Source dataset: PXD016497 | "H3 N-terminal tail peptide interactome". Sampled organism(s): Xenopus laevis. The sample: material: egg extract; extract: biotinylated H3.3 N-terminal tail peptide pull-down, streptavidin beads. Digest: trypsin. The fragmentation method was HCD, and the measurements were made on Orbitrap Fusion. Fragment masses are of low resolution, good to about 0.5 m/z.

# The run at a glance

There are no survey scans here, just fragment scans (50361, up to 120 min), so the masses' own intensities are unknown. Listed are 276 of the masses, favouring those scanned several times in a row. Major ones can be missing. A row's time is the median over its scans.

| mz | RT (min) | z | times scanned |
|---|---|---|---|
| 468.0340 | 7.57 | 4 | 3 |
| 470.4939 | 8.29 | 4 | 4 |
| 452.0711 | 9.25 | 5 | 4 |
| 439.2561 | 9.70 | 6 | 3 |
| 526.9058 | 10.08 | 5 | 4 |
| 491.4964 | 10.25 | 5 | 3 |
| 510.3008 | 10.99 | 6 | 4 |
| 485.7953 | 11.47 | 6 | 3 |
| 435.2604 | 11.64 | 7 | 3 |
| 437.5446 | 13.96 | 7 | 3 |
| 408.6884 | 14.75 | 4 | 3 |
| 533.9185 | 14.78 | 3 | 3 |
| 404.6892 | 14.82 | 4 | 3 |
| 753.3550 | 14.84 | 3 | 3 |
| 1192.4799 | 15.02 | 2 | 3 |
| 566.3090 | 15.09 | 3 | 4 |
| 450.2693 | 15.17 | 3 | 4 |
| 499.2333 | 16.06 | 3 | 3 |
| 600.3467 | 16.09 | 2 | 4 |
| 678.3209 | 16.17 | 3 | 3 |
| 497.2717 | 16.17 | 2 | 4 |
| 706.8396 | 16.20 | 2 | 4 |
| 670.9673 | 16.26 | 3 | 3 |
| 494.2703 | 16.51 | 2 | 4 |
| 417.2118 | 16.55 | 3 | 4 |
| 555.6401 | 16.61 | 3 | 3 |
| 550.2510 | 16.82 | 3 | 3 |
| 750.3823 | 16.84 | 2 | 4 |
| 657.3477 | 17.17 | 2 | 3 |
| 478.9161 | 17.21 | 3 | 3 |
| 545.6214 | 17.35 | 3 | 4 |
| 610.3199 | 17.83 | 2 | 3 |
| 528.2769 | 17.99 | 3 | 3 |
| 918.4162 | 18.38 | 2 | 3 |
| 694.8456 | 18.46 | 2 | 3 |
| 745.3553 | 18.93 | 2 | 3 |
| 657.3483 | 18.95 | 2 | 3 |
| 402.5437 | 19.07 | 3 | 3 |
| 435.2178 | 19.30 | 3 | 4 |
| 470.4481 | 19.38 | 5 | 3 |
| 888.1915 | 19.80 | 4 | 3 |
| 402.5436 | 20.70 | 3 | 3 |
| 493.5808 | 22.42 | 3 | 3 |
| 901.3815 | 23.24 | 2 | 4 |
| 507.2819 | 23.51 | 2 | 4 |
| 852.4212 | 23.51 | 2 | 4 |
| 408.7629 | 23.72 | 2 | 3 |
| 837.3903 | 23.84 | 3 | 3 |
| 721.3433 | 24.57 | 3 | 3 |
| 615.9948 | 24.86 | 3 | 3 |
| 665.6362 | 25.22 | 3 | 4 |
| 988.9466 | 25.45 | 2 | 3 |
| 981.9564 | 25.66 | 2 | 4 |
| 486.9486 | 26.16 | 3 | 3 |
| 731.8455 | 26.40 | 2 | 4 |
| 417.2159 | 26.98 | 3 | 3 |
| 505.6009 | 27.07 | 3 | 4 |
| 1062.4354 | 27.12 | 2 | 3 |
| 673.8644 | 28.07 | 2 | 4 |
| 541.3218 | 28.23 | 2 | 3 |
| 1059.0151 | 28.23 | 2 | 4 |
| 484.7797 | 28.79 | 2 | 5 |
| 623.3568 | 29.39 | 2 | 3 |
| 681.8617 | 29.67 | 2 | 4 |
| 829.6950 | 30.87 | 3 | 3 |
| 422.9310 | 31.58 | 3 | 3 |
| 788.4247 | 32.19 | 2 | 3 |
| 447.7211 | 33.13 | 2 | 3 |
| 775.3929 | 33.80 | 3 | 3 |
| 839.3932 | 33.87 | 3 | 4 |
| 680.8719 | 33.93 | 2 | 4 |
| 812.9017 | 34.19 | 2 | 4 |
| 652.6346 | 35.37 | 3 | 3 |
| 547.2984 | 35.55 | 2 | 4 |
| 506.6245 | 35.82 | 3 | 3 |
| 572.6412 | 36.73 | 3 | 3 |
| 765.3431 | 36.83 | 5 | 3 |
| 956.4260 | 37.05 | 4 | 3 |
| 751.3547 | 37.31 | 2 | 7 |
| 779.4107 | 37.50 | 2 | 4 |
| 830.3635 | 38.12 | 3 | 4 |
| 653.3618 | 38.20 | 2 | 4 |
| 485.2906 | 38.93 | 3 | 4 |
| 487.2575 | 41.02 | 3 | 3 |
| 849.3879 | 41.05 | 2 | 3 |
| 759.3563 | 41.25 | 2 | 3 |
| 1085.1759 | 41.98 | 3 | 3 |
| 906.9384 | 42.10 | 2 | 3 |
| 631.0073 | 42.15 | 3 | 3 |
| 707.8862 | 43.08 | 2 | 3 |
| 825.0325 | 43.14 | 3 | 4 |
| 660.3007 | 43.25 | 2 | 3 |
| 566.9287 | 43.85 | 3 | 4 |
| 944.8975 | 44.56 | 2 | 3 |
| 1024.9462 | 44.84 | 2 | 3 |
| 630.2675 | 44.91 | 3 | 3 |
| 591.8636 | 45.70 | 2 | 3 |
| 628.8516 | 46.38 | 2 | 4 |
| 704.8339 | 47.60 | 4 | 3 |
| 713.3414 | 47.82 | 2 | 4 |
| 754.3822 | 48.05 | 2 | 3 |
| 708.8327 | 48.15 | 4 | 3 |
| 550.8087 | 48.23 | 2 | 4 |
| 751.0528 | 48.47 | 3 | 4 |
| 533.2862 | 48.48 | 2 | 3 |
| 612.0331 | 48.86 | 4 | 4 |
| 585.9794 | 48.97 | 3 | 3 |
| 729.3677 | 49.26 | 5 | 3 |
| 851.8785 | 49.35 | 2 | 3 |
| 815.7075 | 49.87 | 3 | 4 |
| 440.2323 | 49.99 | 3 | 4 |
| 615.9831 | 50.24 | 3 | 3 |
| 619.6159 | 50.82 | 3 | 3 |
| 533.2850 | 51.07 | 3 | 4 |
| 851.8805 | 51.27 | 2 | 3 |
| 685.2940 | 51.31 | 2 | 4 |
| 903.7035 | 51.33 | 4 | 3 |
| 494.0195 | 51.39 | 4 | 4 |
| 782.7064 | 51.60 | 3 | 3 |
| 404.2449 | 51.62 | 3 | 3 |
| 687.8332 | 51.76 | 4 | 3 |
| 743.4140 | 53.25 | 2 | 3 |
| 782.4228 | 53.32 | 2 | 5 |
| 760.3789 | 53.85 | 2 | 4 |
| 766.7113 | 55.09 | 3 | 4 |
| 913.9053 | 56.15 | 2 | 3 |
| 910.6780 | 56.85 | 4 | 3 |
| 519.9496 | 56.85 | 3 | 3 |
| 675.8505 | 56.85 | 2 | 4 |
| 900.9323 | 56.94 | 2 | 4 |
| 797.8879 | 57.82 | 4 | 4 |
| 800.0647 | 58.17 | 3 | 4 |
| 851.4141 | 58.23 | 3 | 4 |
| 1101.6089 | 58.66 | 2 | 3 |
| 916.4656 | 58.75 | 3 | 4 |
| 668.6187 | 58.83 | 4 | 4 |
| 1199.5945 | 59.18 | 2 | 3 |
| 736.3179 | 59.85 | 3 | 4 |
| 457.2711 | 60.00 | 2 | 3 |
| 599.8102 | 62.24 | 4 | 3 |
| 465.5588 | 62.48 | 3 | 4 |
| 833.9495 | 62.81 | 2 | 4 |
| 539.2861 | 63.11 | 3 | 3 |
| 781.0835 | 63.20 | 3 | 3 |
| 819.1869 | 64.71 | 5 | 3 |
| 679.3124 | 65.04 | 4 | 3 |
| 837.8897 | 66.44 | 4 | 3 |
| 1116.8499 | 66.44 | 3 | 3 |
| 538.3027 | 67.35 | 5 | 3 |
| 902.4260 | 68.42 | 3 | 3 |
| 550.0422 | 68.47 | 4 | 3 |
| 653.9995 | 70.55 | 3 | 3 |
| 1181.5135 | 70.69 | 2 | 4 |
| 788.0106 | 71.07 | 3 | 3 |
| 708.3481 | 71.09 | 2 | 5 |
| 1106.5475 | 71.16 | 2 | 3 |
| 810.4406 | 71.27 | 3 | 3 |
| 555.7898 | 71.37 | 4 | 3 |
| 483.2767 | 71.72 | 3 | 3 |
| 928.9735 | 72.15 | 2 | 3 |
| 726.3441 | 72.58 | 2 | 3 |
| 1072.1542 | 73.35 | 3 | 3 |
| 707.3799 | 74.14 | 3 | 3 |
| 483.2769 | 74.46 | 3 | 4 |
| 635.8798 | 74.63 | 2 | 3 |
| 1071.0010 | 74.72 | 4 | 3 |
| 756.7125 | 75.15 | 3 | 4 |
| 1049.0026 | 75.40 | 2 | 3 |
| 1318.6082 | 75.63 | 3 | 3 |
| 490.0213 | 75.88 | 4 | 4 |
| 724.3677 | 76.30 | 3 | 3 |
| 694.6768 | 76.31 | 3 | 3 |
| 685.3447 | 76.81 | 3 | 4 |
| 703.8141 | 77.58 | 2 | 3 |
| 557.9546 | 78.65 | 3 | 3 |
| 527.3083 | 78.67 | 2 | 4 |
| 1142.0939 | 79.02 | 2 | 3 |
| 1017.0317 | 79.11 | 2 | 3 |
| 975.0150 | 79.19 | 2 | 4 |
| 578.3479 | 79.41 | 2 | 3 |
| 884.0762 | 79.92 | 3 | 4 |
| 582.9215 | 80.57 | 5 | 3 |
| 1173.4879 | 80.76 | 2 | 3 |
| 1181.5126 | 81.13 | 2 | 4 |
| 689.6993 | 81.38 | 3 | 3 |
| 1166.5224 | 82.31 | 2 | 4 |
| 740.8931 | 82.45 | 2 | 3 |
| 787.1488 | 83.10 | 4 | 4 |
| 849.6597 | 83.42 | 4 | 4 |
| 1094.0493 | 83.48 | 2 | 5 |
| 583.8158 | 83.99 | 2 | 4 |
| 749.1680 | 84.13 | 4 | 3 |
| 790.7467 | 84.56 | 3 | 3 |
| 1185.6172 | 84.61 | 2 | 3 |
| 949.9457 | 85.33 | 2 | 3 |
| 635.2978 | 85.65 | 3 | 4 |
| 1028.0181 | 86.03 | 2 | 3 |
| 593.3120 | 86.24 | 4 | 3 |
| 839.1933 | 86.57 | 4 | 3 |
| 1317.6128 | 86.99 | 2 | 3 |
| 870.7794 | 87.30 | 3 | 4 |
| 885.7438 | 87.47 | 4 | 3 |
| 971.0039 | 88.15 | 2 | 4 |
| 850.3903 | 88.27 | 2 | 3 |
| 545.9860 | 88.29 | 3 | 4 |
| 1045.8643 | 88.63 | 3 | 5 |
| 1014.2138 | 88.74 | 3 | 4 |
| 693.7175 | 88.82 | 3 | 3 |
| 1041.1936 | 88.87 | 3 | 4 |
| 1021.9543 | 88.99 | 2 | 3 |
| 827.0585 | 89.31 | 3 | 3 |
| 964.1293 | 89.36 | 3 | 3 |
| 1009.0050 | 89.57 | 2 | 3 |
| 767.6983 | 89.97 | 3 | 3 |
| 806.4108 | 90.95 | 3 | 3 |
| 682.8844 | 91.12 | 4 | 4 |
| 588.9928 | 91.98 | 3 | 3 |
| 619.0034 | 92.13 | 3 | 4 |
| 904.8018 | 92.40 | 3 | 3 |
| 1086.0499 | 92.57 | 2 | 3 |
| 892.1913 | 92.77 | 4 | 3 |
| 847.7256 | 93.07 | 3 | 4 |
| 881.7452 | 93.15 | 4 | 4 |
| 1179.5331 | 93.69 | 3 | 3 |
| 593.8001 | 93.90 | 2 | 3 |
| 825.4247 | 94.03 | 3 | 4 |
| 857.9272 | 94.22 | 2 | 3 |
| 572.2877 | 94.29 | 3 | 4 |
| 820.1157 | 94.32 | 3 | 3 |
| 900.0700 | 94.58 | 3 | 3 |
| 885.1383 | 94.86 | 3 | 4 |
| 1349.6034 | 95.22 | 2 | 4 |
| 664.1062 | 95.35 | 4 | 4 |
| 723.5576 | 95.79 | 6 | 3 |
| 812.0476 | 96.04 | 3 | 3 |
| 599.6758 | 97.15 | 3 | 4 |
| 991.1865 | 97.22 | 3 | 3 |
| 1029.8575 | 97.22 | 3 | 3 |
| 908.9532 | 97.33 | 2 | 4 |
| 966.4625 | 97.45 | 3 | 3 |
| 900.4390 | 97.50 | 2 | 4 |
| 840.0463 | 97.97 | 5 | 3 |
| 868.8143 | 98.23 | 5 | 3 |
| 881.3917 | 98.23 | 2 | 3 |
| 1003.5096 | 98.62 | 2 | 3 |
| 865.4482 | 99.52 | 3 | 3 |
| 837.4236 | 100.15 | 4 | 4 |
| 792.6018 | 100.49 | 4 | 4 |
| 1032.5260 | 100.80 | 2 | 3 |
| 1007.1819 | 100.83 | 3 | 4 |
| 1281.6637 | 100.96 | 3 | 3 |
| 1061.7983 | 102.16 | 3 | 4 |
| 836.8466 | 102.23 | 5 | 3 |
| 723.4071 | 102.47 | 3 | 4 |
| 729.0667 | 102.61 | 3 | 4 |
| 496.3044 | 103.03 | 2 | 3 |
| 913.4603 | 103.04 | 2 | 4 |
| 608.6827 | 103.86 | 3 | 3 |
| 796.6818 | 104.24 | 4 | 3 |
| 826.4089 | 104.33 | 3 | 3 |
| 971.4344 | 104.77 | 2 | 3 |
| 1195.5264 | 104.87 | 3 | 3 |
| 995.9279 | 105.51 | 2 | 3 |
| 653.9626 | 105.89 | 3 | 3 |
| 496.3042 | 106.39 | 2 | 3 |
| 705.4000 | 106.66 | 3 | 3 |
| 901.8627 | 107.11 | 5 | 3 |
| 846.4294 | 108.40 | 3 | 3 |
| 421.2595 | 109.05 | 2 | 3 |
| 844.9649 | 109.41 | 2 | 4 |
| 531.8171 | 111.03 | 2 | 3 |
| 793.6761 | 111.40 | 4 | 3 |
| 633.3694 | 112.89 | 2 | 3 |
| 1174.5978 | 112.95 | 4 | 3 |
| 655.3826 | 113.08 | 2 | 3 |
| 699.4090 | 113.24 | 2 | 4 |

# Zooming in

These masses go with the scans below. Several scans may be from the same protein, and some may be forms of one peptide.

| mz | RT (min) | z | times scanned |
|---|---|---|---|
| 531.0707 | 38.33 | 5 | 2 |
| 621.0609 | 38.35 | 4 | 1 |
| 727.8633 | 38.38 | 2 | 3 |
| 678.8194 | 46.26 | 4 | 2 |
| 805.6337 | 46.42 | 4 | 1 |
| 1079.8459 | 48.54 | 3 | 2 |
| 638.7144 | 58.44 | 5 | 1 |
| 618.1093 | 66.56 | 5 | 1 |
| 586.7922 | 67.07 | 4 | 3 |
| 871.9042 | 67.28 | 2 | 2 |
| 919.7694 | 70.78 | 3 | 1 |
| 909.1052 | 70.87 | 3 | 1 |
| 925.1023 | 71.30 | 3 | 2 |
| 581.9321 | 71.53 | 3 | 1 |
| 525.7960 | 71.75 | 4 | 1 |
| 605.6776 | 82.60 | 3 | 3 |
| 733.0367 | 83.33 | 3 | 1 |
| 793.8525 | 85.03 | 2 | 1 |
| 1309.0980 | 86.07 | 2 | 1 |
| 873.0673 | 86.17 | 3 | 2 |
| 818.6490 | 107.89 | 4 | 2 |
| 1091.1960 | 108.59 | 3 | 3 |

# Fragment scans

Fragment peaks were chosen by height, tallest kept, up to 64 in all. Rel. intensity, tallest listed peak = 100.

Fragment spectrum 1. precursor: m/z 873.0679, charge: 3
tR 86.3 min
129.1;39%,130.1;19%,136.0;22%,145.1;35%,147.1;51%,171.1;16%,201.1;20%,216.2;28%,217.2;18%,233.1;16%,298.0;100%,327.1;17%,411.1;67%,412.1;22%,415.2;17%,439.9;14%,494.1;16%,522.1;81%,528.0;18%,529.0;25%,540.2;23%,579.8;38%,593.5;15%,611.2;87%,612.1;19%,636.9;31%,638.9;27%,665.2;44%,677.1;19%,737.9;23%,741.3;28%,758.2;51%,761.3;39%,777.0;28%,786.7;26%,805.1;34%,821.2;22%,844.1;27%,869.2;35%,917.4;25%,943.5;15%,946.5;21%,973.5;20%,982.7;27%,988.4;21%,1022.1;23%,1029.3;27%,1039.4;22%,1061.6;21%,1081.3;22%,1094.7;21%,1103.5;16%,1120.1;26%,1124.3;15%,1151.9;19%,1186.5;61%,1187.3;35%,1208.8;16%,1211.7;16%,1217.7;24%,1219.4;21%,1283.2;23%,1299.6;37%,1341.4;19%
Peak identities: 298.0 y2 | 611.2 y5 | 411.1 y3 | 1186.5 b12 | 147.1 y1 | 758.2 y6 | 665.2 b7 | 129.1 y1-H2O | 1299.6 b13 | 1187.3 b12 13C | 145.1 b2 | 741.3 y6-NH3 | 216.2 b3 | 844.1 y23³⁺ | 540.2 y4 | 1039.4 b11 or b20²⁺ | 136.0 Y immonium | 412.1 y3 13C | 988.4 y8 | 612.1 y5 13C | 327.1 b4-NH3 | 415.2 b5
Possible peptides:
  SGAQAIHPGYGFLSENTEFAELC[+47.9847]K	0.90

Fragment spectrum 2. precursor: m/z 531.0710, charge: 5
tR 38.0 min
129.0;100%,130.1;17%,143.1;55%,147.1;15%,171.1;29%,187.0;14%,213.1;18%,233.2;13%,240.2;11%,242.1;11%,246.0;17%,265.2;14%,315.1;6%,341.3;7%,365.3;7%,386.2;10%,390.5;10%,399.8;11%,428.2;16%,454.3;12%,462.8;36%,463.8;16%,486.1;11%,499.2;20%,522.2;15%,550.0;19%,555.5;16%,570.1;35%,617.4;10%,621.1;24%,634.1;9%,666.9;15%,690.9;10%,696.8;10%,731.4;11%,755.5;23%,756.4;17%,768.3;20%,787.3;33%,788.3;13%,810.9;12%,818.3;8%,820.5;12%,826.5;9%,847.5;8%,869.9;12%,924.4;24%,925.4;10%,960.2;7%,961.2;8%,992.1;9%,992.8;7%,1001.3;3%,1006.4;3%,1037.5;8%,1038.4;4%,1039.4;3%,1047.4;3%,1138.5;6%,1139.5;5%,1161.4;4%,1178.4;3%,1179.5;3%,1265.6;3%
Peak identities: 143.1 a2 | 462.8 y8²⁺ | 570.1 y10²⁺ | 787.3 y7 | 171.1 b2 | 924.4 y8 | 755.5 y13²⁺ | 246.0 y2 | 428.2 b5 | 522.2 y4 | 788.3 y7 13C | 869.9 y15²⁺ | 242.1 b3 | 690.9 y12²⁺ | 925.4 y8 13C | 992.1 y17²⁺ | 826.5 b23³⁺ | 1037.5 y9 | 1138.5 y10 | 1139.5 y10 13C | 1038.4 y9 13C
Possible peptides:
  VAAGEKIPM[+15.9949]TQEEITLHGHAFEAR	0.99

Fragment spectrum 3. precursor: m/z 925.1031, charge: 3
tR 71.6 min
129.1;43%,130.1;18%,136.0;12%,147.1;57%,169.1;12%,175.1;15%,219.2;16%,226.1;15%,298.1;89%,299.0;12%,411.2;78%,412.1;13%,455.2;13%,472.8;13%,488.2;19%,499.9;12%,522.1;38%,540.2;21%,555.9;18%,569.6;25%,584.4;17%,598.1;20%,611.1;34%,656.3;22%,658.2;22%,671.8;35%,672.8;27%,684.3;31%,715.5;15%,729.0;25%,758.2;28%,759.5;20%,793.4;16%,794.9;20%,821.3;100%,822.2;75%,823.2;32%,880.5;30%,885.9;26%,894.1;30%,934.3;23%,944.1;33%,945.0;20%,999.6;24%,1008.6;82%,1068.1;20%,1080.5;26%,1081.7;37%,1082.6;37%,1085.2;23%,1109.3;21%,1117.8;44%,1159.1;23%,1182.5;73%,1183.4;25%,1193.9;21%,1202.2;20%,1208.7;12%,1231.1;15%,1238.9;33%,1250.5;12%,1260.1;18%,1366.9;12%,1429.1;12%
Relative to scan 1, this peptide measures about 156.11 Da heavier. Shared peaks include scan 1's y1, y2, y3, y4, y5 and y6. Shifted by that mass: scan 1's b7 to 821.3 (b8 here).
Peak identities: 821.3 b8 | 298.1 y2 | 1008.6 b19²⁺ | 411.2 y3 | 1182.5 b22²⁺ | 147.1 y1 | 1117.8 b21²⁺ | 129.1 a1 or y1-H2O | 1081.7 b20²⁺ | 671.8 b13²⁺ | 611.1 y5 | 1238.9 b23²⁺ | 944.1 b18²⁺ | 684.3 b7 | 758.2 y6 | 569.6 b11²⁺ | 999.6 b19-H2O²⁺ | 656.3 a7 | 540.2 y4 | 598.1 b12²⁺ | 488.2 b10²⁺ | 793.4 a8 | 226.1 b2-H2O | 412.1 y3 13C | 136.0 Y immonium
Possible peptides:
  RSGAQAIHPGYGFLSENTEFAELC[+47.9847]K	0.85

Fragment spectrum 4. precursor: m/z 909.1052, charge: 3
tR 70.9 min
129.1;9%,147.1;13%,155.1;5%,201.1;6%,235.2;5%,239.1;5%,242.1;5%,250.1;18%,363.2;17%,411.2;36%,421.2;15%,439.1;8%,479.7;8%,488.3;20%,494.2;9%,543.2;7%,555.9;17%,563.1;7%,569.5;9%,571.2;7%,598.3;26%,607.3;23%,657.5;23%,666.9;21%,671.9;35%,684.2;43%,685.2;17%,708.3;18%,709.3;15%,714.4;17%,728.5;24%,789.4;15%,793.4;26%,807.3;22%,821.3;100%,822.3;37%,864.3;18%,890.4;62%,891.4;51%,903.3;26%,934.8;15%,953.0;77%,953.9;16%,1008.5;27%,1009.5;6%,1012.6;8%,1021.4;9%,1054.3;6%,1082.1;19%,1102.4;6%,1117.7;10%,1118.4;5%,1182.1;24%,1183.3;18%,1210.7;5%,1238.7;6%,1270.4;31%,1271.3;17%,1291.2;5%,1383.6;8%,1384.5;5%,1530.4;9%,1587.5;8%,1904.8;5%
Against scan 3, the neutral mass is about 47.99 Da lighter. Shared peaks include scan 3's b12²⁺, b13²⁺, b19²⁺, b20²⁺, b21²⁺, b22²⁺, b23²⁺ and y1. Moved by the same mass: scan 3's y2 to 250.1, y3 to 363.2, y5 to 563.1.
Peak identities: 821.3 b8 | 953.0 y17²⁺ | 890.4 a9 | 684.2 b7 | 822.3 b8 13C | 411.2 b8²⁺ | 671.9 b13²⁺ | 1270.4 y11 | 1008.5 b19²⁺ | 903.3 precursor-H2O³⁺ | 793.4 a8 | 598.3 b12²⁺ | 1182.1 b22²⁺ | 728.5 b14²⁺ | 488.3 b10²⁺ | 1082.1 b20²⁺ | 250.1 y2 | 1271.3 y11 13C | 685.2 b7 13C | 363.2 y3 | 934.8 b18-H2O²⁺ | 147.1 y1 | 1117.7 b21²⁺ | 129.1 a1 or y1-H2O | 1021.4 y18²⁺ | 1383.6 y12 | 1012.6 y18-H2O²⁺ | 1587.5 y14 | 571.2 b6 | 563.1 y5 | 543.2 a6 | 1054.3 y9 | 1238.7 b23²⁺ | 1384.5 y12 13C | 1904.8 y17
Possible peptides:
  RSGAQAIHPGYGFLSENTEFAELCK	0.99

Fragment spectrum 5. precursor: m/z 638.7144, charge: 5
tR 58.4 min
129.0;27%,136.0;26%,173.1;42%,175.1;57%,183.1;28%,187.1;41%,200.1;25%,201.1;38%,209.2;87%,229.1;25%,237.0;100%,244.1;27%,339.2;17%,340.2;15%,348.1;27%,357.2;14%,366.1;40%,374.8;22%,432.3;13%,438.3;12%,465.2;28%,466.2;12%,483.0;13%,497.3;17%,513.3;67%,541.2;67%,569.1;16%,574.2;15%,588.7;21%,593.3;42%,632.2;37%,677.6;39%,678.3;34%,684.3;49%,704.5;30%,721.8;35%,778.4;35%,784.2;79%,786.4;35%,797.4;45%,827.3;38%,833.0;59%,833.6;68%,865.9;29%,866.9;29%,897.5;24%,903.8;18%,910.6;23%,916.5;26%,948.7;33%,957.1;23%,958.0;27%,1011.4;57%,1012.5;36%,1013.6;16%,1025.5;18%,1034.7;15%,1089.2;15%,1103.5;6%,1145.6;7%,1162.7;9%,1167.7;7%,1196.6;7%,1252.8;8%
Peak identities: 237.0 b2 | 209.2 a2 | 784.2 y20³⁺ | 833.0 y21³⁺ | 175.1 y1 | 1011.4 b9 | 684.3 y17³⁺ | 593.3 b5 | 366.1 b3 | 632.2 b17³⁺ | 1012.5 b9 13C | 786.4 y12²⁺ | 465.2 b4 | 348.1 b3-H2O | 136.0 Y immonium | 957.1 y16²⁺ | 374.8 y6²⁺ | 1025.5 y17²⁺ | 432.3 y7²⁺
Possible peptides:
  HVEVQVFGDQHGNAVYLFERDCSVQRR at M+1	0.98

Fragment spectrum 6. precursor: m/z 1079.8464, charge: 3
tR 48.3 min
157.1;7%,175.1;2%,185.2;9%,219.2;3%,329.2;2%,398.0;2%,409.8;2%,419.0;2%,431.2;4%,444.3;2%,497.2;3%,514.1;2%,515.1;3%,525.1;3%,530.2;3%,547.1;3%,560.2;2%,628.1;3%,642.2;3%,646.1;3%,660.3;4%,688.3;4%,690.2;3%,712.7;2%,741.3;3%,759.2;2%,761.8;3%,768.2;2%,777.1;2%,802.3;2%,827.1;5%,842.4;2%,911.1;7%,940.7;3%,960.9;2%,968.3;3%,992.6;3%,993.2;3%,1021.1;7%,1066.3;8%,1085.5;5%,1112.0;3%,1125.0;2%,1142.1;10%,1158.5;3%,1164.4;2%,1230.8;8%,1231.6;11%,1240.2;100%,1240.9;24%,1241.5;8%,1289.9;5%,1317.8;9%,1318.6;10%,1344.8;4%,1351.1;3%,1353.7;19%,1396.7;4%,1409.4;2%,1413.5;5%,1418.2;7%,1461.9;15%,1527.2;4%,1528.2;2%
Peak identities: 1240.2 y22²⁺ | 1353.7 y25²⁺ | 1461.9 y27²⁺ | 1231.6 y22-NH3²⁺ or y22-H2O²⁺ | 1318.6 y24²⁺ | 185.2 b2 | 1418.2 y26²⁺ | 1021.1 y18²⁺ | 911.1 y16²⁺ | 1289.9 y23²⁺ | 1085.5 y19²⁺ | 431.2 y4 | 660.3 b7 | 688.3 y6 | 1527.2 y28²⁺ | 1396.7 y12 | 741.3 b8-H2O | 992.6 y17²⁺ | 642.2 b7-H2O | 560.2 y5 | 514.1 b5-H2O | 842.4 y15²⁺ | 175.1 y1
Possible peptides:
  AIMSEAGVPVIEGYHGDDQSDQHLKEQAGR	0.99

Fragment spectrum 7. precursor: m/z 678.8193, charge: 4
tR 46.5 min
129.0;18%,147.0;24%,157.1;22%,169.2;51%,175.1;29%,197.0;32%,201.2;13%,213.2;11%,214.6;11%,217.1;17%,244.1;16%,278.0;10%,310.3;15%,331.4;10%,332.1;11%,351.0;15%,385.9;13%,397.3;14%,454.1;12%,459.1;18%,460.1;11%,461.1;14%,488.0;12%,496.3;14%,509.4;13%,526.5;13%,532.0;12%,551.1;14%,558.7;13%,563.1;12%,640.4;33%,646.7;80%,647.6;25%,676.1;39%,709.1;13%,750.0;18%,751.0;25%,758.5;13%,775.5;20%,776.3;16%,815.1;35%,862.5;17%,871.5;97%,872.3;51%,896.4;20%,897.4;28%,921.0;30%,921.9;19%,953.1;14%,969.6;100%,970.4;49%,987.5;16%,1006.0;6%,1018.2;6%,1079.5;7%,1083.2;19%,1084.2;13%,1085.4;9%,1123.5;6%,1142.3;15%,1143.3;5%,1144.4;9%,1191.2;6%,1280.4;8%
Peak identities: 969.6 y17²⁺ | 871.5 y15²⁺ | 646.7 y17³⁺ | 676.1 b7 | 815.1 y14²⁺ | 640.4 y5 | 921.0 y16²⁺ | 147.0 y1 | 157.1 a2 | 775.5 b8 | 1083.2 y20²⁺ | 129.0 y1-H2O | 1142.3 y10 | 397.3 y3 | 332.1 b3 | 1191.2 y22²⁺ | 1143.3 y10 13C
Possible peptides:
  AIM[+15.9949]SEAGVPVIEGYHGDDQSDQHLK	0.99

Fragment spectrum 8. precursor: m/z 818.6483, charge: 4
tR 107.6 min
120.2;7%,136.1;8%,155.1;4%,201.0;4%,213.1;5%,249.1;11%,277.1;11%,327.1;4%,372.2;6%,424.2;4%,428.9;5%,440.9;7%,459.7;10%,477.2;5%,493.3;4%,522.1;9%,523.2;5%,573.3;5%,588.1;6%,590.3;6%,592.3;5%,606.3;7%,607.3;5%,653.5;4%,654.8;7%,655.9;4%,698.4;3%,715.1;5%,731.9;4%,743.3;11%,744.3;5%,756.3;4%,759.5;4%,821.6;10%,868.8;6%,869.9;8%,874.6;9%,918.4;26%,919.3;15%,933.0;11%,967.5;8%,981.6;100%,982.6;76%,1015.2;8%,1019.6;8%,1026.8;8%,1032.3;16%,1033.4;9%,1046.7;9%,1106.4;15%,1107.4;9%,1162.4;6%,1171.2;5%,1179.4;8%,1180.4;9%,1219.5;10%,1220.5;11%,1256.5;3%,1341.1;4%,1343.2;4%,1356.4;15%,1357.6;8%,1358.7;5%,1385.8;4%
Peak identities: 981.6 y19²⁺ | 918.4 y8 or b8 | 1032.3 b9 | 1356.4 y12 | 1106.4 y10 | 249.1 a2 | 933.0 y18²⁺ | 277.1 b2 | 459.7 y8²⁺ or b8²⁺ | 1219.5 y11 | 821.6 y7 | 1107.4 y10 13C | 1033.4 b9 13C | 522.1 y4 | 1179.4 b10 | 1019.6 y9 | 136.1 Y immonium | 1357.6 y12 13C | 1015.2 b9-NH3 | 1026.8 b19²⁺ | 654.8 y19³⁺ | 120.2 F immonium | 868.8 y16²⁺ | 1162.4 b10-NH3 | 592.3 b5 | 477.2 b4 | 698.4 y20³⁺
Possible peptides:
  IYAEDPDNNFMPGAGPLLHLSTPPSDVFTR	0.99

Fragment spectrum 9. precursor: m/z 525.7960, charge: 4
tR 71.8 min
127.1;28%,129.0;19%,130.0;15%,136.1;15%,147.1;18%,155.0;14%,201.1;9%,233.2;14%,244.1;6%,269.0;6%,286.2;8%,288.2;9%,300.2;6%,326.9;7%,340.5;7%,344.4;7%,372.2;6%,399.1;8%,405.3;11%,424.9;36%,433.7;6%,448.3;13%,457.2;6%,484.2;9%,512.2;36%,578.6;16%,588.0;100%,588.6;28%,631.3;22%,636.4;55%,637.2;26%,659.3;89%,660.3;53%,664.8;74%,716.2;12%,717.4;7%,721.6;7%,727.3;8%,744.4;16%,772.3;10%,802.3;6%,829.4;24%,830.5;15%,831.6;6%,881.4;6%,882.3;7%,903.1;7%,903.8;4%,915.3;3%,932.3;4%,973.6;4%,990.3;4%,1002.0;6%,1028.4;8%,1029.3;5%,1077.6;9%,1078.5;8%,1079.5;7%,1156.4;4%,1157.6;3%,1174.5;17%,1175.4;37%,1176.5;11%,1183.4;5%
Peak identities: 588.0 y11²⁺ | 659.3 b5 | 664.8 y13²⁺ | 636.4 y12²⁺ | 512.2 b4 or b9²⁺ | 424.9 y12³⁺ | 829.4 b7 | 631.3 a5 | 129.0 y1-H2O | 147.1 y1 | 1174.5 y11 | 744.4 a6 | 830.5 b7 13C | 448.3 y4 | 772.3 b6 | 1077.6 y10 | 399.1 b3 | 286.2 b2 | 721.6 y14²⁺ | 269.0 b2-NH3 | 300.2 y3-NH3 | 990.3 y9
Possible peptides:
  ERIIFIGPPSSAIRDMGIK	0.98

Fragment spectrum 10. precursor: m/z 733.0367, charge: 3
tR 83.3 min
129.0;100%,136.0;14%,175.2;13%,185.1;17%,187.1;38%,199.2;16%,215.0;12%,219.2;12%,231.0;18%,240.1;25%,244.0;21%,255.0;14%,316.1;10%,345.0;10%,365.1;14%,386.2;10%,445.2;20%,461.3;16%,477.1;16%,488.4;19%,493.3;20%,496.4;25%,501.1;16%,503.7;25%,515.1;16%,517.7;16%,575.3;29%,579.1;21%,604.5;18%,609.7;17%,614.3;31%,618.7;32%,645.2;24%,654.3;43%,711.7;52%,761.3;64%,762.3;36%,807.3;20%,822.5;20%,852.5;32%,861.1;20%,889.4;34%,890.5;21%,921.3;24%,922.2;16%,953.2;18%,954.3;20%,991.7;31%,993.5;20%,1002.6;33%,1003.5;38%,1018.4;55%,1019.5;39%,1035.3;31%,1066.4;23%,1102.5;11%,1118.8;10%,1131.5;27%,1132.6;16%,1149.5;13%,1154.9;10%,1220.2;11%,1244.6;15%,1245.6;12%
Peak identities: 761.3 y6 | 1018.4 y8 | 1019.5 y8 13C | 762.3 y6 13C | 889.4 y7 | 991.7 y16²⁺ | 1035.3 y17²⁺ | 614.3 y5 | 1131.5 y9 | 1066.4 b9 | 890.5 y7 13C | 445.2 y7²⁺ | 861.1 y14²⁺ | 953.2 b8 | 515.1 y4 | 477.1 b4 or b8²⁺ | 1132.6 y9 13C | 1244.6 y10 | 255.0 y2-NH3 | 1245.6 y10 13C | 386.2 y3
Possible peptides:
  KSFNDDVM[+15.9949]LIEKFVENPR	0.99

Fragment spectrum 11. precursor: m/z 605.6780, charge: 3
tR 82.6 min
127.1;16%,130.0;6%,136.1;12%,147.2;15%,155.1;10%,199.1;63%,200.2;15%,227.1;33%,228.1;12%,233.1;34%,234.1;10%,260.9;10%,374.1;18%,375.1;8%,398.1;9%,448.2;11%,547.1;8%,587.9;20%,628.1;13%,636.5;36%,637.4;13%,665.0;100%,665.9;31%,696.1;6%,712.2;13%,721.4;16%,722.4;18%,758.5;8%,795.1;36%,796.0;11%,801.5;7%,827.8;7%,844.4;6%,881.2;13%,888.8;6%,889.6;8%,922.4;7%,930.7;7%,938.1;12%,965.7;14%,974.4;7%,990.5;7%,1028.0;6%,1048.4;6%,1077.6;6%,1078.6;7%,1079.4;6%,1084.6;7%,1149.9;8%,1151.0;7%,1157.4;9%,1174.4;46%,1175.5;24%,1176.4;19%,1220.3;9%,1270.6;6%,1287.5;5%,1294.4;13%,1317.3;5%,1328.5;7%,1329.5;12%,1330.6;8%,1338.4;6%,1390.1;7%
Relative to scan 9, this peptide measures about 285.14 Da lighter. Recurring here: that scan's y4, y9, y10, y11, y11²⁺, y12²⁺, y13²⁺ and y14²⁺. Shifted by that mass: that scan's b5 to 374.1 (b3 here).
Peak identities: 665.0 y13²⁺ | 199.1 a2 | 1174.4 y11 | 636.5 y12²⁺ | 795.1 y15²⁺ | 227.1 b2 | 1175.5 y11 13C | 587.9 y11²⁺ | 374.1 b3 | 721.4 y14²⁺ | 147.2 y1 | 448.2 y4 | 1328.5 y13 | 1078.6 b11-H2O | 990.5 y9 | 1077.6 y10 | 130.0 y1-NH3 | 1079.4 b11-H2O 13C
Possible peptides:
  IIFIGPPSSAIRDMGIK	0.99

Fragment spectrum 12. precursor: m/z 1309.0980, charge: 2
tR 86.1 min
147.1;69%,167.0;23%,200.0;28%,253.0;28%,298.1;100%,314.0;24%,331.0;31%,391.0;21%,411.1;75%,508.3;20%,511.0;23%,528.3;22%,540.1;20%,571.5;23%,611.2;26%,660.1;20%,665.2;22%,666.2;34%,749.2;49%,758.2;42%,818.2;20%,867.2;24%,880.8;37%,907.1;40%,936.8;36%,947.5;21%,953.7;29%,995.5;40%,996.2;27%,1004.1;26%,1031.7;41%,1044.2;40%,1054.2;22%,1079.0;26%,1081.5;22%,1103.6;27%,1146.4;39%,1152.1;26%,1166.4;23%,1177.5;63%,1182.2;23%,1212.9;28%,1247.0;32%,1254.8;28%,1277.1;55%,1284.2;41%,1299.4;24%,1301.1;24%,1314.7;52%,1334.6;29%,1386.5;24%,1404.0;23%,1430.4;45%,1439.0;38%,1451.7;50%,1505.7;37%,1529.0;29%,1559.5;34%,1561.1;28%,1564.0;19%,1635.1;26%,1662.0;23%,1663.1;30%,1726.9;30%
Peak identities: no ion series assigned
Possible peptides: no reliable match

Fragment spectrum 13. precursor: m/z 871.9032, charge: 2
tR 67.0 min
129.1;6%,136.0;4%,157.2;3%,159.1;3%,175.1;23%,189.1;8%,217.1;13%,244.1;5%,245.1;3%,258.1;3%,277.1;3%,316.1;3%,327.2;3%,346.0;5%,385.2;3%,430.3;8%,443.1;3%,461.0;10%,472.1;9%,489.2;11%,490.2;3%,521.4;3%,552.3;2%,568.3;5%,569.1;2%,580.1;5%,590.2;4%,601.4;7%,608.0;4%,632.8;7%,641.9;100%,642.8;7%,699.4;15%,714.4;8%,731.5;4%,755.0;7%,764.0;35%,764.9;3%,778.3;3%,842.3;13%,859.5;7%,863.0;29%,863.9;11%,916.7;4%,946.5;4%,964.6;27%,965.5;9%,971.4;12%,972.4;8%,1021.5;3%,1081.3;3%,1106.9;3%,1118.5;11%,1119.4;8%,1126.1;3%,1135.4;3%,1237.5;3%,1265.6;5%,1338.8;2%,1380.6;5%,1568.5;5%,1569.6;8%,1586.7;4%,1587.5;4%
Peak identities: 641.9 y10²⁺ | 764.0 y12²⁺ | 863.0 precursor-H2O²⁺ | 175.1 y1 | 699.4 y11²⁺ | 842.3 y7-NH3 | 217.1 b2 | 971.4 y8-NH3 | 489.2 y4 | 1118.5 y9-NH3 | 461.0 b4 | 472.1 y4-NH3 | 430.3 y7²⁺ | 1119.4 y9-NH3 13C | 189.1 a2 | 972.4 y8-NH3 13C | 714.4 y6-NH3 | 859.5 y7 | 601.4 y5-NH3 | 1265.6 y10-NH3 | 1568.5 b13 | 568.3 y9²⁺ | 346.0 b3 | 1380.6 y11-NH3 | 580.1 a5 | 590.2 b5-H2O | 731.5 y6 | 608.0 b5 | 443.1 b4-H2O | 385.2 y3-NH3 | 490.2 y4 13C | 1237.5 b10-NH3 | 1135.4 y9
Possible peptides:
  SEEDFFEQLESARR	0.99

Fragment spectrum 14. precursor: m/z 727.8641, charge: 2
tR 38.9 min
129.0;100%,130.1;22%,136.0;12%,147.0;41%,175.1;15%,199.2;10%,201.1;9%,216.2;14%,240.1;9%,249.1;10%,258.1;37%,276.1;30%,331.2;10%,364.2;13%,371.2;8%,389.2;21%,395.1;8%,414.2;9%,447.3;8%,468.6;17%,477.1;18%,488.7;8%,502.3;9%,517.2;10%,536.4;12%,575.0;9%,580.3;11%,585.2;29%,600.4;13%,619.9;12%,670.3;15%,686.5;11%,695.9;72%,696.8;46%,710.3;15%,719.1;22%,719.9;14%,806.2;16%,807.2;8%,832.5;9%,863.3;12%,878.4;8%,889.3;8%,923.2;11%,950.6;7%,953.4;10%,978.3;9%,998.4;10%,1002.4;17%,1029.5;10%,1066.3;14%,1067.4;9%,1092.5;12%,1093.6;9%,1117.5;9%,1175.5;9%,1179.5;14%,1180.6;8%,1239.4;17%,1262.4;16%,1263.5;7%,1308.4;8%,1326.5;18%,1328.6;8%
Relative to scan 10, this peptide measures about 742.37 Da lighter. The peaks in common include that scan's b8 and b9. Moved by the same mass: that scan's y7 to 147.0 (y1 here), y8 to 276.1 (y2 here), y9 to 389.2 (y3 here), y10 to 502.3 (y4 here).
Peak identities: 129.0 y1-H2O | 147.0 y1 | 258.1 y2-H2O | 276.1 y2 | 389.2 y3 | 477.1 b4 | 1326.5 y11 | 1239.4 y10 | 806.2 b7 | 1066.3 b9 | 216.2 b2 | 1179.5 b10 | 863.3 y7 | 1092.5 y9 | 953.4 b8 | 978.3 y8 | 502.3 y4 | 1093.6 y9 13C | 1067.4 b9 13C | 371.2 y3-H2O | 807.2 b7 13C | 1180.6 b10 13C
Possible peptides:
  KSFNDDVM[+15.9949]LIEK	0.99

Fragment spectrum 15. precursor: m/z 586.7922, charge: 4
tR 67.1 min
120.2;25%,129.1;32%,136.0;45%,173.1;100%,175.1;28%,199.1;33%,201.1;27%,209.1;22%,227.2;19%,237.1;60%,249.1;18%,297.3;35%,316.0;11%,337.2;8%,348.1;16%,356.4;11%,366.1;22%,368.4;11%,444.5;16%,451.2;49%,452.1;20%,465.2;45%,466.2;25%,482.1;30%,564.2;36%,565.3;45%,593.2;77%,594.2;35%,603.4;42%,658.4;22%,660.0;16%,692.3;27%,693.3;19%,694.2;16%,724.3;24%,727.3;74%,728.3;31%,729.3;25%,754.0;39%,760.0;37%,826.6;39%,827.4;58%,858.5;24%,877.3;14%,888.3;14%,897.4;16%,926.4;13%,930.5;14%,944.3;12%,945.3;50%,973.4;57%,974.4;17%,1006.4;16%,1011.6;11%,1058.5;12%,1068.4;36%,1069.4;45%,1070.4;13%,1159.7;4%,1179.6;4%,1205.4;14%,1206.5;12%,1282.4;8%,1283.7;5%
Peak identities: 593.2 b5 | 727.3 y5 | 237.1 b2 | 451.2 y3 | 465.2 b4 | 136.0 Y immonium | 603.4 y10²⁺ | 826.6 y14²⁺ or y6 | 760.0 b14²⁺ | 564.2 y4 | 1068.4 y9 | 594.2 b5 13C | 297.3 b5²⁺ | 728.3 y5 13C | 175.1 y1 | 692.3 b6 | 724.3 b13²⁺ | 658.4 b12-H2O²⁺ or y11-H2O²⁺ | 209.1 a2 | 366.1 b3 | 452.1 y3 13C | 897.4 y7 | 348.1 b3-H2O | 1205.4 y10 | 1206.5 y10 13C
Possible peptides:
  HVEVQVFGDQHGNAVYLFER	0.99

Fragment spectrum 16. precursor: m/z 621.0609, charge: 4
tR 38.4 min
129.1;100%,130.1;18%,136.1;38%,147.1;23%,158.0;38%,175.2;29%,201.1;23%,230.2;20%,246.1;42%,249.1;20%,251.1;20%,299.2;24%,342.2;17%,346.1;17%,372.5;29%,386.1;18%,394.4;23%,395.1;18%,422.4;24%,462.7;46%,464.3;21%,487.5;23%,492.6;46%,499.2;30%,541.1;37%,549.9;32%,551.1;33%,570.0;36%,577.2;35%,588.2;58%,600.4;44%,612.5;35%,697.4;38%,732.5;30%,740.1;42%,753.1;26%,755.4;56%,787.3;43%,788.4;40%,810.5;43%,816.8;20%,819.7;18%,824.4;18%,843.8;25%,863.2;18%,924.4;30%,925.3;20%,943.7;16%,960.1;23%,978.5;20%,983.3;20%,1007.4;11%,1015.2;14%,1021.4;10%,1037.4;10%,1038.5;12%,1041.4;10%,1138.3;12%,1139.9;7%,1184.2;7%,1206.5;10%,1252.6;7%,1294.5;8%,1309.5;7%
Against scan 2, this peptide measures about 170.10 Da lighter. Shared peaks include scan 2's y2, y7, y8, y8²⁺, y9, y10²⁺ and y13²⁺.
Peak identities: 129.1 b2 | 755.4 y13²⁺ | 462.7 y8²⁺ | 787.3 y7 | 246.1 y2 | 158.0 y1-NH3 | 570.0 y10²⁺ | 551.1 b10²⁺ | 499.2 b5 | 924.4 y8 | 175.2 y1 | 394.4 y7²⁺ | 925.3 y8 13C | 386.1 b4 | 819.7 y14²⁺ | 943.7 y16²⁺ | 1037.4 y9
Possible peptides:
  AGEKIPM[+15.9949]TQEEITLHGHAFEAR	0.95

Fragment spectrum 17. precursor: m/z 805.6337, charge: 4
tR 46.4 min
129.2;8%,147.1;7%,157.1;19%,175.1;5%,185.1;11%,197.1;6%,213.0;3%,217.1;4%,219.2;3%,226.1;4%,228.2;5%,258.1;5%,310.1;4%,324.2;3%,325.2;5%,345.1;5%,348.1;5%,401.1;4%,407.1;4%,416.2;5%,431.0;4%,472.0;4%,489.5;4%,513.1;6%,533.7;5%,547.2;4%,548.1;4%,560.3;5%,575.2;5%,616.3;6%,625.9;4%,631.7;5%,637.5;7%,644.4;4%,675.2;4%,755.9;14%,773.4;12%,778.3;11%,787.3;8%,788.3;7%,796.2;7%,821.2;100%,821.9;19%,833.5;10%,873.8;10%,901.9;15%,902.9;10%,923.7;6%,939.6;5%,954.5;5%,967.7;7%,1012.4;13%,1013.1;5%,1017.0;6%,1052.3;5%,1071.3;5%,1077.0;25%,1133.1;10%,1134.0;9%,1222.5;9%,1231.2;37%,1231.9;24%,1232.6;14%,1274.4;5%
Peak identities: 821.2 y22³⁺ | 1231.2 y22²⁺ | 157.1 a2 or y1-H2O | 901.9 y16²⁺ | 755.9 y20³⁺ | 1232.6 y11-H2O | 185.1 b2 | 778.3 b15²⁺ | 833.5 y15²⁺ | 1222.5 y22-NH3²⁺ or y22-H2O²⁺ | 175.1 y1 | 560.3 y5 | 625.9 y11²⁺
Possible peptides:
  AIMSEAGVPVIEGYHGDDQSD[-18.0106]QHLKEQAGR	0.35
  AIMSEAGVPVIEGYHGDDQS[-18.0106]DQHLKEQAGR	0.30
  AIMSEAGVPVIEGYHGD[-18.0106]DQSDQHLKEQAGR	0.20
The peaks do not settle the modification site.

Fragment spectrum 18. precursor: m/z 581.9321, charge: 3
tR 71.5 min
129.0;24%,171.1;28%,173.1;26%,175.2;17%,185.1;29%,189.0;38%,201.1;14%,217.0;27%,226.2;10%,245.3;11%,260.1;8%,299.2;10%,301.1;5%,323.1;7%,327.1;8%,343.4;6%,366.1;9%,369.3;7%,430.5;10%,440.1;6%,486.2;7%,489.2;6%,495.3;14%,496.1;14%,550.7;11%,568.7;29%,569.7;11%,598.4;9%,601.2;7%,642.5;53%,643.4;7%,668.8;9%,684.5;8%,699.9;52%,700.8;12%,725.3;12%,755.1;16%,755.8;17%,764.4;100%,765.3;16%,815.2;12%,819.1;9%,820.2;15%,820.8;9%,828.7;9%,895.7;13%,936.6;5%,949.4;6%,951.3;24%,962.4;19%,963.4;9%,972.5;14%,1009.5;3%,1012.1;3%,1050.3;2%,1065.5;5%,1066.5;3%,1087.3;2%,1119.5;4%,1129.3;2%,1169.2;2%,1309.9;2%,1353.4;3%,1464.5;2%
Relative to scan 13, this peptide measures about 0.98 Da heavier. The peaks in common include scan 13's b2, y1, y4, y9²⁺, y11²⁺ and y12²⁺.
Peak identities: 764.4 y12²⁺ | 642.5 y10²⁺ | 699.9 y11²⁺ | 189.0 a2 | 568.7 y9²⁺ | 217.0 b2 | 175.2 y1 | 755.1 b6 | 972.5 y8-NH3 | 495.3 y8²⁺ | 245.3 y4²⁺ | 828.7 y13²⁺ | 601.2 y5-NH3 | 486.2 y8-H2O²⁺ | 489.2 y4 | 1119.5 y9-NH3
Possible peptides:
  SEEDFFEQ[+0.9840]LESARR	0.95

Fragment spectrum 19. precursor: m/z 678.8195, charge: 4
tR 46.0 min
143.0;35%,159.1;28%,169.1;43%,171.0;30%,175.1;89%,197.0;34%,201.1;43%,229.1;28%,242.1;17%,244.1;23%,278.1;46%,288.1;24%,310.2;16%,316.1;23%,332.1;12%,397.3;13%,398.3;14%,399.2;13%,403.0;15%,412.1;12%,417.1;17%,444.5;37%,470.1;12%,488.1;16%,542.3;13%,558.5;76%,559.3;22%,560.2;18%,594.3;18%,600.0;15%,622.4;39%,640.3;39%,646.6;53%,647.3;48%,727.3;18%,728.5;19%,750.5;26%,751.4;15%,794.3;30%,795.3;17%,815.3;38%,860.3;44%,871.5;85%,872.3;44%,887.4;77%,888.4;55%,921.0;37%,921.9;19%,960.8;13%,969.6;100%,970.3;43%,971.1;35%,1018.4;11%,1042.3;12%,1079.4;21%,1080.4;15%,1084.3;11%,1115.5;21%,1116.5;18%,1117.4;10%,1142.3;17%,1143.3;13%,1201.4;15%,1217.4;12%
The same precursor as scan 7. Recurring here: scan 7's y3, y5, y10, y14²⁺, y15²⁺, y16²⁺, y17²⁺ and y17³⁺.
Peak identities: 969.6 y17²⁺ | 871.5 y15²⁺ | 646.6 y17³⁺ | 970.3 y8 | 640.3 y5 | 815.3 y14²⁺ | 921.0 y16²⁺ | 794.3 y22³⁺ | 750.5 y13²⁺ | 727.3 y6 | 1142.3 y10 | 242.1 y2-H2O | 397.3 y3 | 1143.3 y10 13C | 332.1 b3
Possible peptides:
  AIM[+15.9949]SEAGVPVIEGYHGDDQSDQHLK	0.90

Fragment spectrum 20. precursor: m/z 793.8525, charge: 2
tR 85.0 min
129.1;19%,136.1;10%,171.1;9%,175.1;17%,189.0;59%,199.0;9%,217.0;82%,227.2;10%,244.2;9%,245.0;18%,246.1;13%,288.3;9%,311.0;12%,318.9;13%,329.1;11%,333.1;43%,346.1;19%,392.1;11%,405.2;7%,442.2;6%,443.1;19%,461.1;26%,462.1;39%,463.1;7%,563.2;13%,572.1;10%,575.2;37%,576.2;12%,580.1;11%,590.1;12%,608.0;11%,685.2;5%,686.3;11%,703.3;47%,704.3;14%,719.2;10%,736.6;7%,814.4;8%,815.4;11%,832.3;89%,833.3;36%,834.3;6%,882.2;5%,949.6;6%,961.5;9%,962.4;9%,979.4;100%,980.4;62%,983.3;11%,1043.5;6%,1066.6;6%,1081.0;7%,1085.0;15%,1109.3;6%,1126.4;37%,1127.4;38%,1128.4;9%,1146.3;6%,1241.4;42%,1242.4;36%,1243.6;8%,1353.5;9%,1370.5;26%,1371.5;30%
Compared with scan 13, the neutral mass is about 156.10 Da lighter. The peaks in common include that scan's b2, b3, b4, b5 and y1. Shifted by that mass: scan 13's y4 to 333.1 (y3 here), y6 to 575.2 (y5 here), y7 to 703.3 (y6 here), y9 to 979.4 (y8 here).
Peak identities: 979.4 y8 | 832.3 y7 | 217.0 b2 | 980.4 y8 13C | 189.0 a2 | 703.3 y6 | 333.1 y3 | 1241.4 y10 | 462.1 y4 | 575.2 y5 | 1126.4 y9 | 833.3 y7 13C | 1242.4 y10 13C | 461.1 b4 | 1370.5 y11 | 443.1 b4-H2O | 346.1 b3 | 175.1 y1 | 704.3 y6 13C | 246.1 y2 | 576.2 y5 13C | 590.1 b5-H2O | 580.1 a5 | 686.3 y6-NH3 | 608.0 b5 | 815.4 y7-NH3 | 1353.5 y11-NH3 | 199.0 b2-H2O | 814.4 y7-H2O | 463.1 y4 13C | 1109.3 y9-NH3 | 685.2 y6-H2O
Possible peptides:
  SEEDFFEQLESAR	0.99

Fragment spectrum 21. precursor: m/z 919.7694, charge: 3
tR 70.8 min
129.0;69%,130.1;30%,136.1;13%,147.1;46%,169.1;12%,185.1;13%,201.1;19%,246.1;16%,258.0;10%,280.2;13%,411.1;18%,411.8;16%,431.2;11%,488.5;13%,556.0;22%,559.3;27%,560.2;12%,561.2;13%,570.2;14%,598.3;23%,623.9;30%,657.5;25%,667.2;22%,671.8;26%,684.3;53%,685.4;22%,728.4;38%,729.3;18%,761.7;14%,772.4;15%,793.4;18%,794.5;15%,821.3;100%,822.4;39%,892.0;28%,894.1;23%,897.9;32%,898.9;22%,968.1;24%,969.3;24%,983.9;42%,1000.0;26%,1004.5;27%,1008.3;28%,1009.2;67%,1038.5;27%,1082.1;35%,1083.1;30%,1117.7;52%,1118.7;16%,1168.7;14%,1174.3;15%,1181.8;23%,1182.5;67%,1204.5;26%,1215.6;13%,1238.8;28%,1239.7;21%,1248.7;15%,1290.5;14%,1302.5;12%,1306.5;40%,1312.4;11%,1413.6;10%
Against scan 4, this peptide measures about 31.99 Da heavier. Recurring here: scan 4's b13²⁺, b14²⁺, b19²⁺, b20²⁺, b21²⁺, b22²⁺, b23²⁺ and y1. Shifted by that mass, divided by the ion's charge: that scan's y11 to 1302.5, y17²⁺ to 969.3.
Peak identities: 821.3 b8 | 129.0 a1 or y1-H2O | 1182.5 b22²⁺ | 684.3 b7 | 1117.7 b21²⁺ | 147.1 y1 | 1306.5 b24²⁺ | 822.4 b8 13C | 728.4 b14²⁺ | 1082.1 b20²⁺ | 1238.8 b23²⁺ | 892.0 y15²⁺ | 1008.3 b19²⁺ | 671.8 b13²⁺ | 969.3 y17²⁺ | 598.3 b12²⁺ | 685.4 b7 13C | 793.4 a8 | 411.1 b8²⁺ | 1248.7 y23-H2O²⁺ | 1215.6 y10 | 488.5 b10²⁺ | 136.1 Y immonium | 1302.5 y11
Possible peptides:
  RSGAQAIHPGYGFLSENTEFAELC[+31.9898]K	0.85

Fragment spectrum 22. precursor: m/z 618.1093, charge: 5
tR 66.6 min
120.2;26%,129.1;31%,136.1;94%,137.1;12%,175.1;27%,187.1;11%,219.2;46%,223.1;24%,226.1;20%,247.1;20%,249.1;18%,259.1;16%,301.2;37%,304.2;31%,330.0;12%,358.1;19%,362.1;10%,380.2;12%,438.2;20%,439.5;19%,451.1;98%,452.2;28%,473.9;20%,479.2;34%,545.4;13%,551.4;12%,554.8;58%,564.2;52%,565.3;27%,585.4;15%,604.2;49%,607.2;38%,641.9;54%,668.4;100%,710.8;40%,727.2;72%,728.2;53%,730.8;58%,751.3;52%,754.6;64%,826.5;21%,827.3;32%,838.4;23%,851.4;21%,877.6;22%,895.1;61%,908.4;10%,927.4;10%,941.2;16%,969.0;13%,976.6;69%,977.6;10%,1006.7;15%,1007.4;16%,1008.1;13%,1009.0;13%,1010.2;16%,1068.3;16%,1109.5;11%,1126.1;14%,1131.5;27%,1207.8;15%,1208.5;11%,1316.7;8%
Relative to scan 15, this peptide measures about 742.37 Da heavier. The peaks in common include that scan's y1, y3, y4, y5 and y9. Shifted by that mass, divided by the ion's charge: scan 15's b5²⁺ to 668.4 (b11²⁺ here), b14²⁺ to 1131.5 (b20²⁺ here).
Peak identities: 668.4 b11²⁺ | 451.1 y3 | 136.1 Y immonium | 727.2 y5 | 754.6 b20³⁺ | 554.8 b9²⁺ | 730.8 b19³⁺ | 564.2 y4 | 604.2 b10²⁺ | 219.2 a2 | 827.3 y14²⁺ | 304.2 y2 | 452.2 y3 13C | 1131.5 b20²⁺ | 175.1 y1 | 877.6 b15²⁺ | 826.5 y6 | 226.1 y3²⁺ | 247.1 b2 | 358.1 b3-H2O | 1068.3 y9 | 1010.2 b17²⁺ | 585.4 b15³⁺ | 1316.7 y11-NH3
Possible peptides:
  FVENPRHVEVQVFGDQHGNAVYLFER	0.99

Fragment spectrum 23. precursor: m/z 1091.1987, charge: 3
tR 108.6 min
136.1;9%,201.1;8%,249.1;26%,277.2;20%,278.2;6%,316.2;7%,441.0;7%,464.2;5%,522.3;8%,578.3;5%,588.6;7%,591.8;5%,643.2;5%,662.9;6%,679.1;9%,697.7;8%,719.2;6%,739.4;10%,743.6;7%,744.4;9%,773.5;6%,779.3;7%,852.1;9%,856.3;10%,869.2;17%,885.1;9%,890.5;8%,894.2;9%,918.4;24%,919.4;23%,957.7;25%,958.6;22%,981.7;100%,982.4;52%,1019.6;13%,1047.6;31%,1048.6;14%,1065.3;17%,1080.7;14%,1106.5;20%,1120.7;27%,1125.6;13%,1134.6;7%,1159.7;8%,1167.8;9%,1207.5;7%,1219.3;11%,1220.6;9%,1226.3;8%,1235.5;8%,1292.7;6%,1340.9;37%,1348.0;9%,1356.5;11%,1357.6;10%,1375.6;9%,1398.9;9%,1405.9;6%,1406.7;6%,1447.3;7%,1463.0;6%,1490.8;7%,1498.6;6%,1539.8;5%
Same neutral mass as scan 8, in a different charge state. Recurring here: that scan's b2, y4, y9, y10, y12, y16²⁺ and y19²⁺.
Peak identities: 981.7 y19²⁺ | 1340.9 y25²⁺ | 1120.7 y21²⁺ | 249.1 a2 | 918.4 y8 or b8 | 277.2 b2 | 1106.5 y10 | 869.2 y16²⁺ | 1019.6 y9 | 1356.5 y12 | 1357.6 y12 13C | 136.1 Y immonium | 1375.6 b26²⁺ | 894.2 y25³⁺ | 679.1 y12²⁺ | 522.3 y4 | 1463.0 y27²⁺
Possible peptides:
  IYAEDPDNNFMPGAGPLLHLSTPPSDVFTR	0.90

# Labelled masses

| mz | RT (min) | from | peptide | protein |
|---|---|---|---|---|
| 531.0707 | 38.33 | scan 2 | VAAGEKIPM[+15.9949]TQEEITLHGHAFEAR | mccc1.S |
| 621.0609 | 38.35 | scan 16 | AGEKIPM[+15.9949]TQEEITLHGHAFEAR | mccc1.S |
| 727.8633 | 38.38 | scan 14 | KSFNDDVM[+15.9949]LIEK | mccc1.S |
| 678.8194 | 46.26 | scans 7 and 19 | AIM[+15.9949]SEAGVPVIEGYHGDDQSDQHLK | mccc1.S |
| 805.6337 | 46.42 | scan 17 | AIMSEAGVPVIEGYHGDDQSD[-18.0106]QHLKEQAGR (site uncertain) | mccc1.S |
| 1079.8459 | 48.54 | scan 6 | AIMSEAGVPVIEGYHGDDQSDQHLKEQAGR | mccc1.S |
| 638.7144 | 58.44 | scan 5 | HVEVQVFGDQHGNAVYLFERDCSVQRR at M+1 | mccc1.S |
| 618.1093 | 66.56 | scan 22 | FVENPRHVEVQVFGDQHGNAVYLFER | mccc1.S |
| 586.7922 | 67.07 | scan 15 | HVEVQVFGDQHGNAVYLFER | mccc1.S |
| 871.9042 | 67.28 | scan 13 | SEEDFFEQLESARR | mccc1.S |
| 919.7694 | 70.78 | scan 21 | RSGAQAIHPGYGFLSENTEFAELC[+31.9898]K | mccc1.S |
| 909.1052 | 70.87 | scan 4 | RSGAQAIHPGYGFLSENTEFAELCK | mccc1.S |
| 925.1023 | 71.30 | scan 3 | RSGAQAIHPGYGFLSENTEFAELC[+47.9847]K | mccc1.S |
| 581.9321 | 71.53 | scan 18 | SEEDFFEQ[+0.9840]LESARR | mccc1.S |
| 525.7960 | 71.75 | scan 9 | ERIIFIGPPSSAIRDMGIK | mccc1.S |
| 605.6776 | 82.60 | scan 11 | IIFIGPPSSAIRDMGIK | mccc1.S |
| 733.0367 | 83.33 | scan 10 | KSFNDDVM[+15.9949]LIEKFVENPR | mccc1.S |
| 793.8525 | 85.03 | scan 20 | SEEDFFEQLESAR | mccc1.S |
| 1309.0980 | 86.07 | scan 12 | unassigned | - |
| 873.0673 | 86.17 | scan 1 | SGAQAIHPGYGFLSENTEFAELC[+47.9847]K | mccc1.S |
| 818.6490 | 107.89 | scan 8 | IYAEDPDNNFMPGAGPLLHLSTPPSDVFTR | mccc1.S |
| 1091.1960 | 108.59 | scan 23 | IYAEDPDNNFMPGAGPLLHLSTPPSDVFTR | mccc1.S |

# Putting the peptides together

- Scans 1, 2, 3, 4, 5, 6, 7, 8, 9, 10, 11, 13, 14, 15, 16, 17, 18, 19, 20, 21, 22 and 23: 16 peptides of Methylcrotonoyl-CoA carboxylase subunit alpha, mitochondrial (mccc1.S, Q6GMB7). These scans cover residues 113-137, 139-157, 162-191, 214-227, 231-275 and 356-409 of its 716 residues.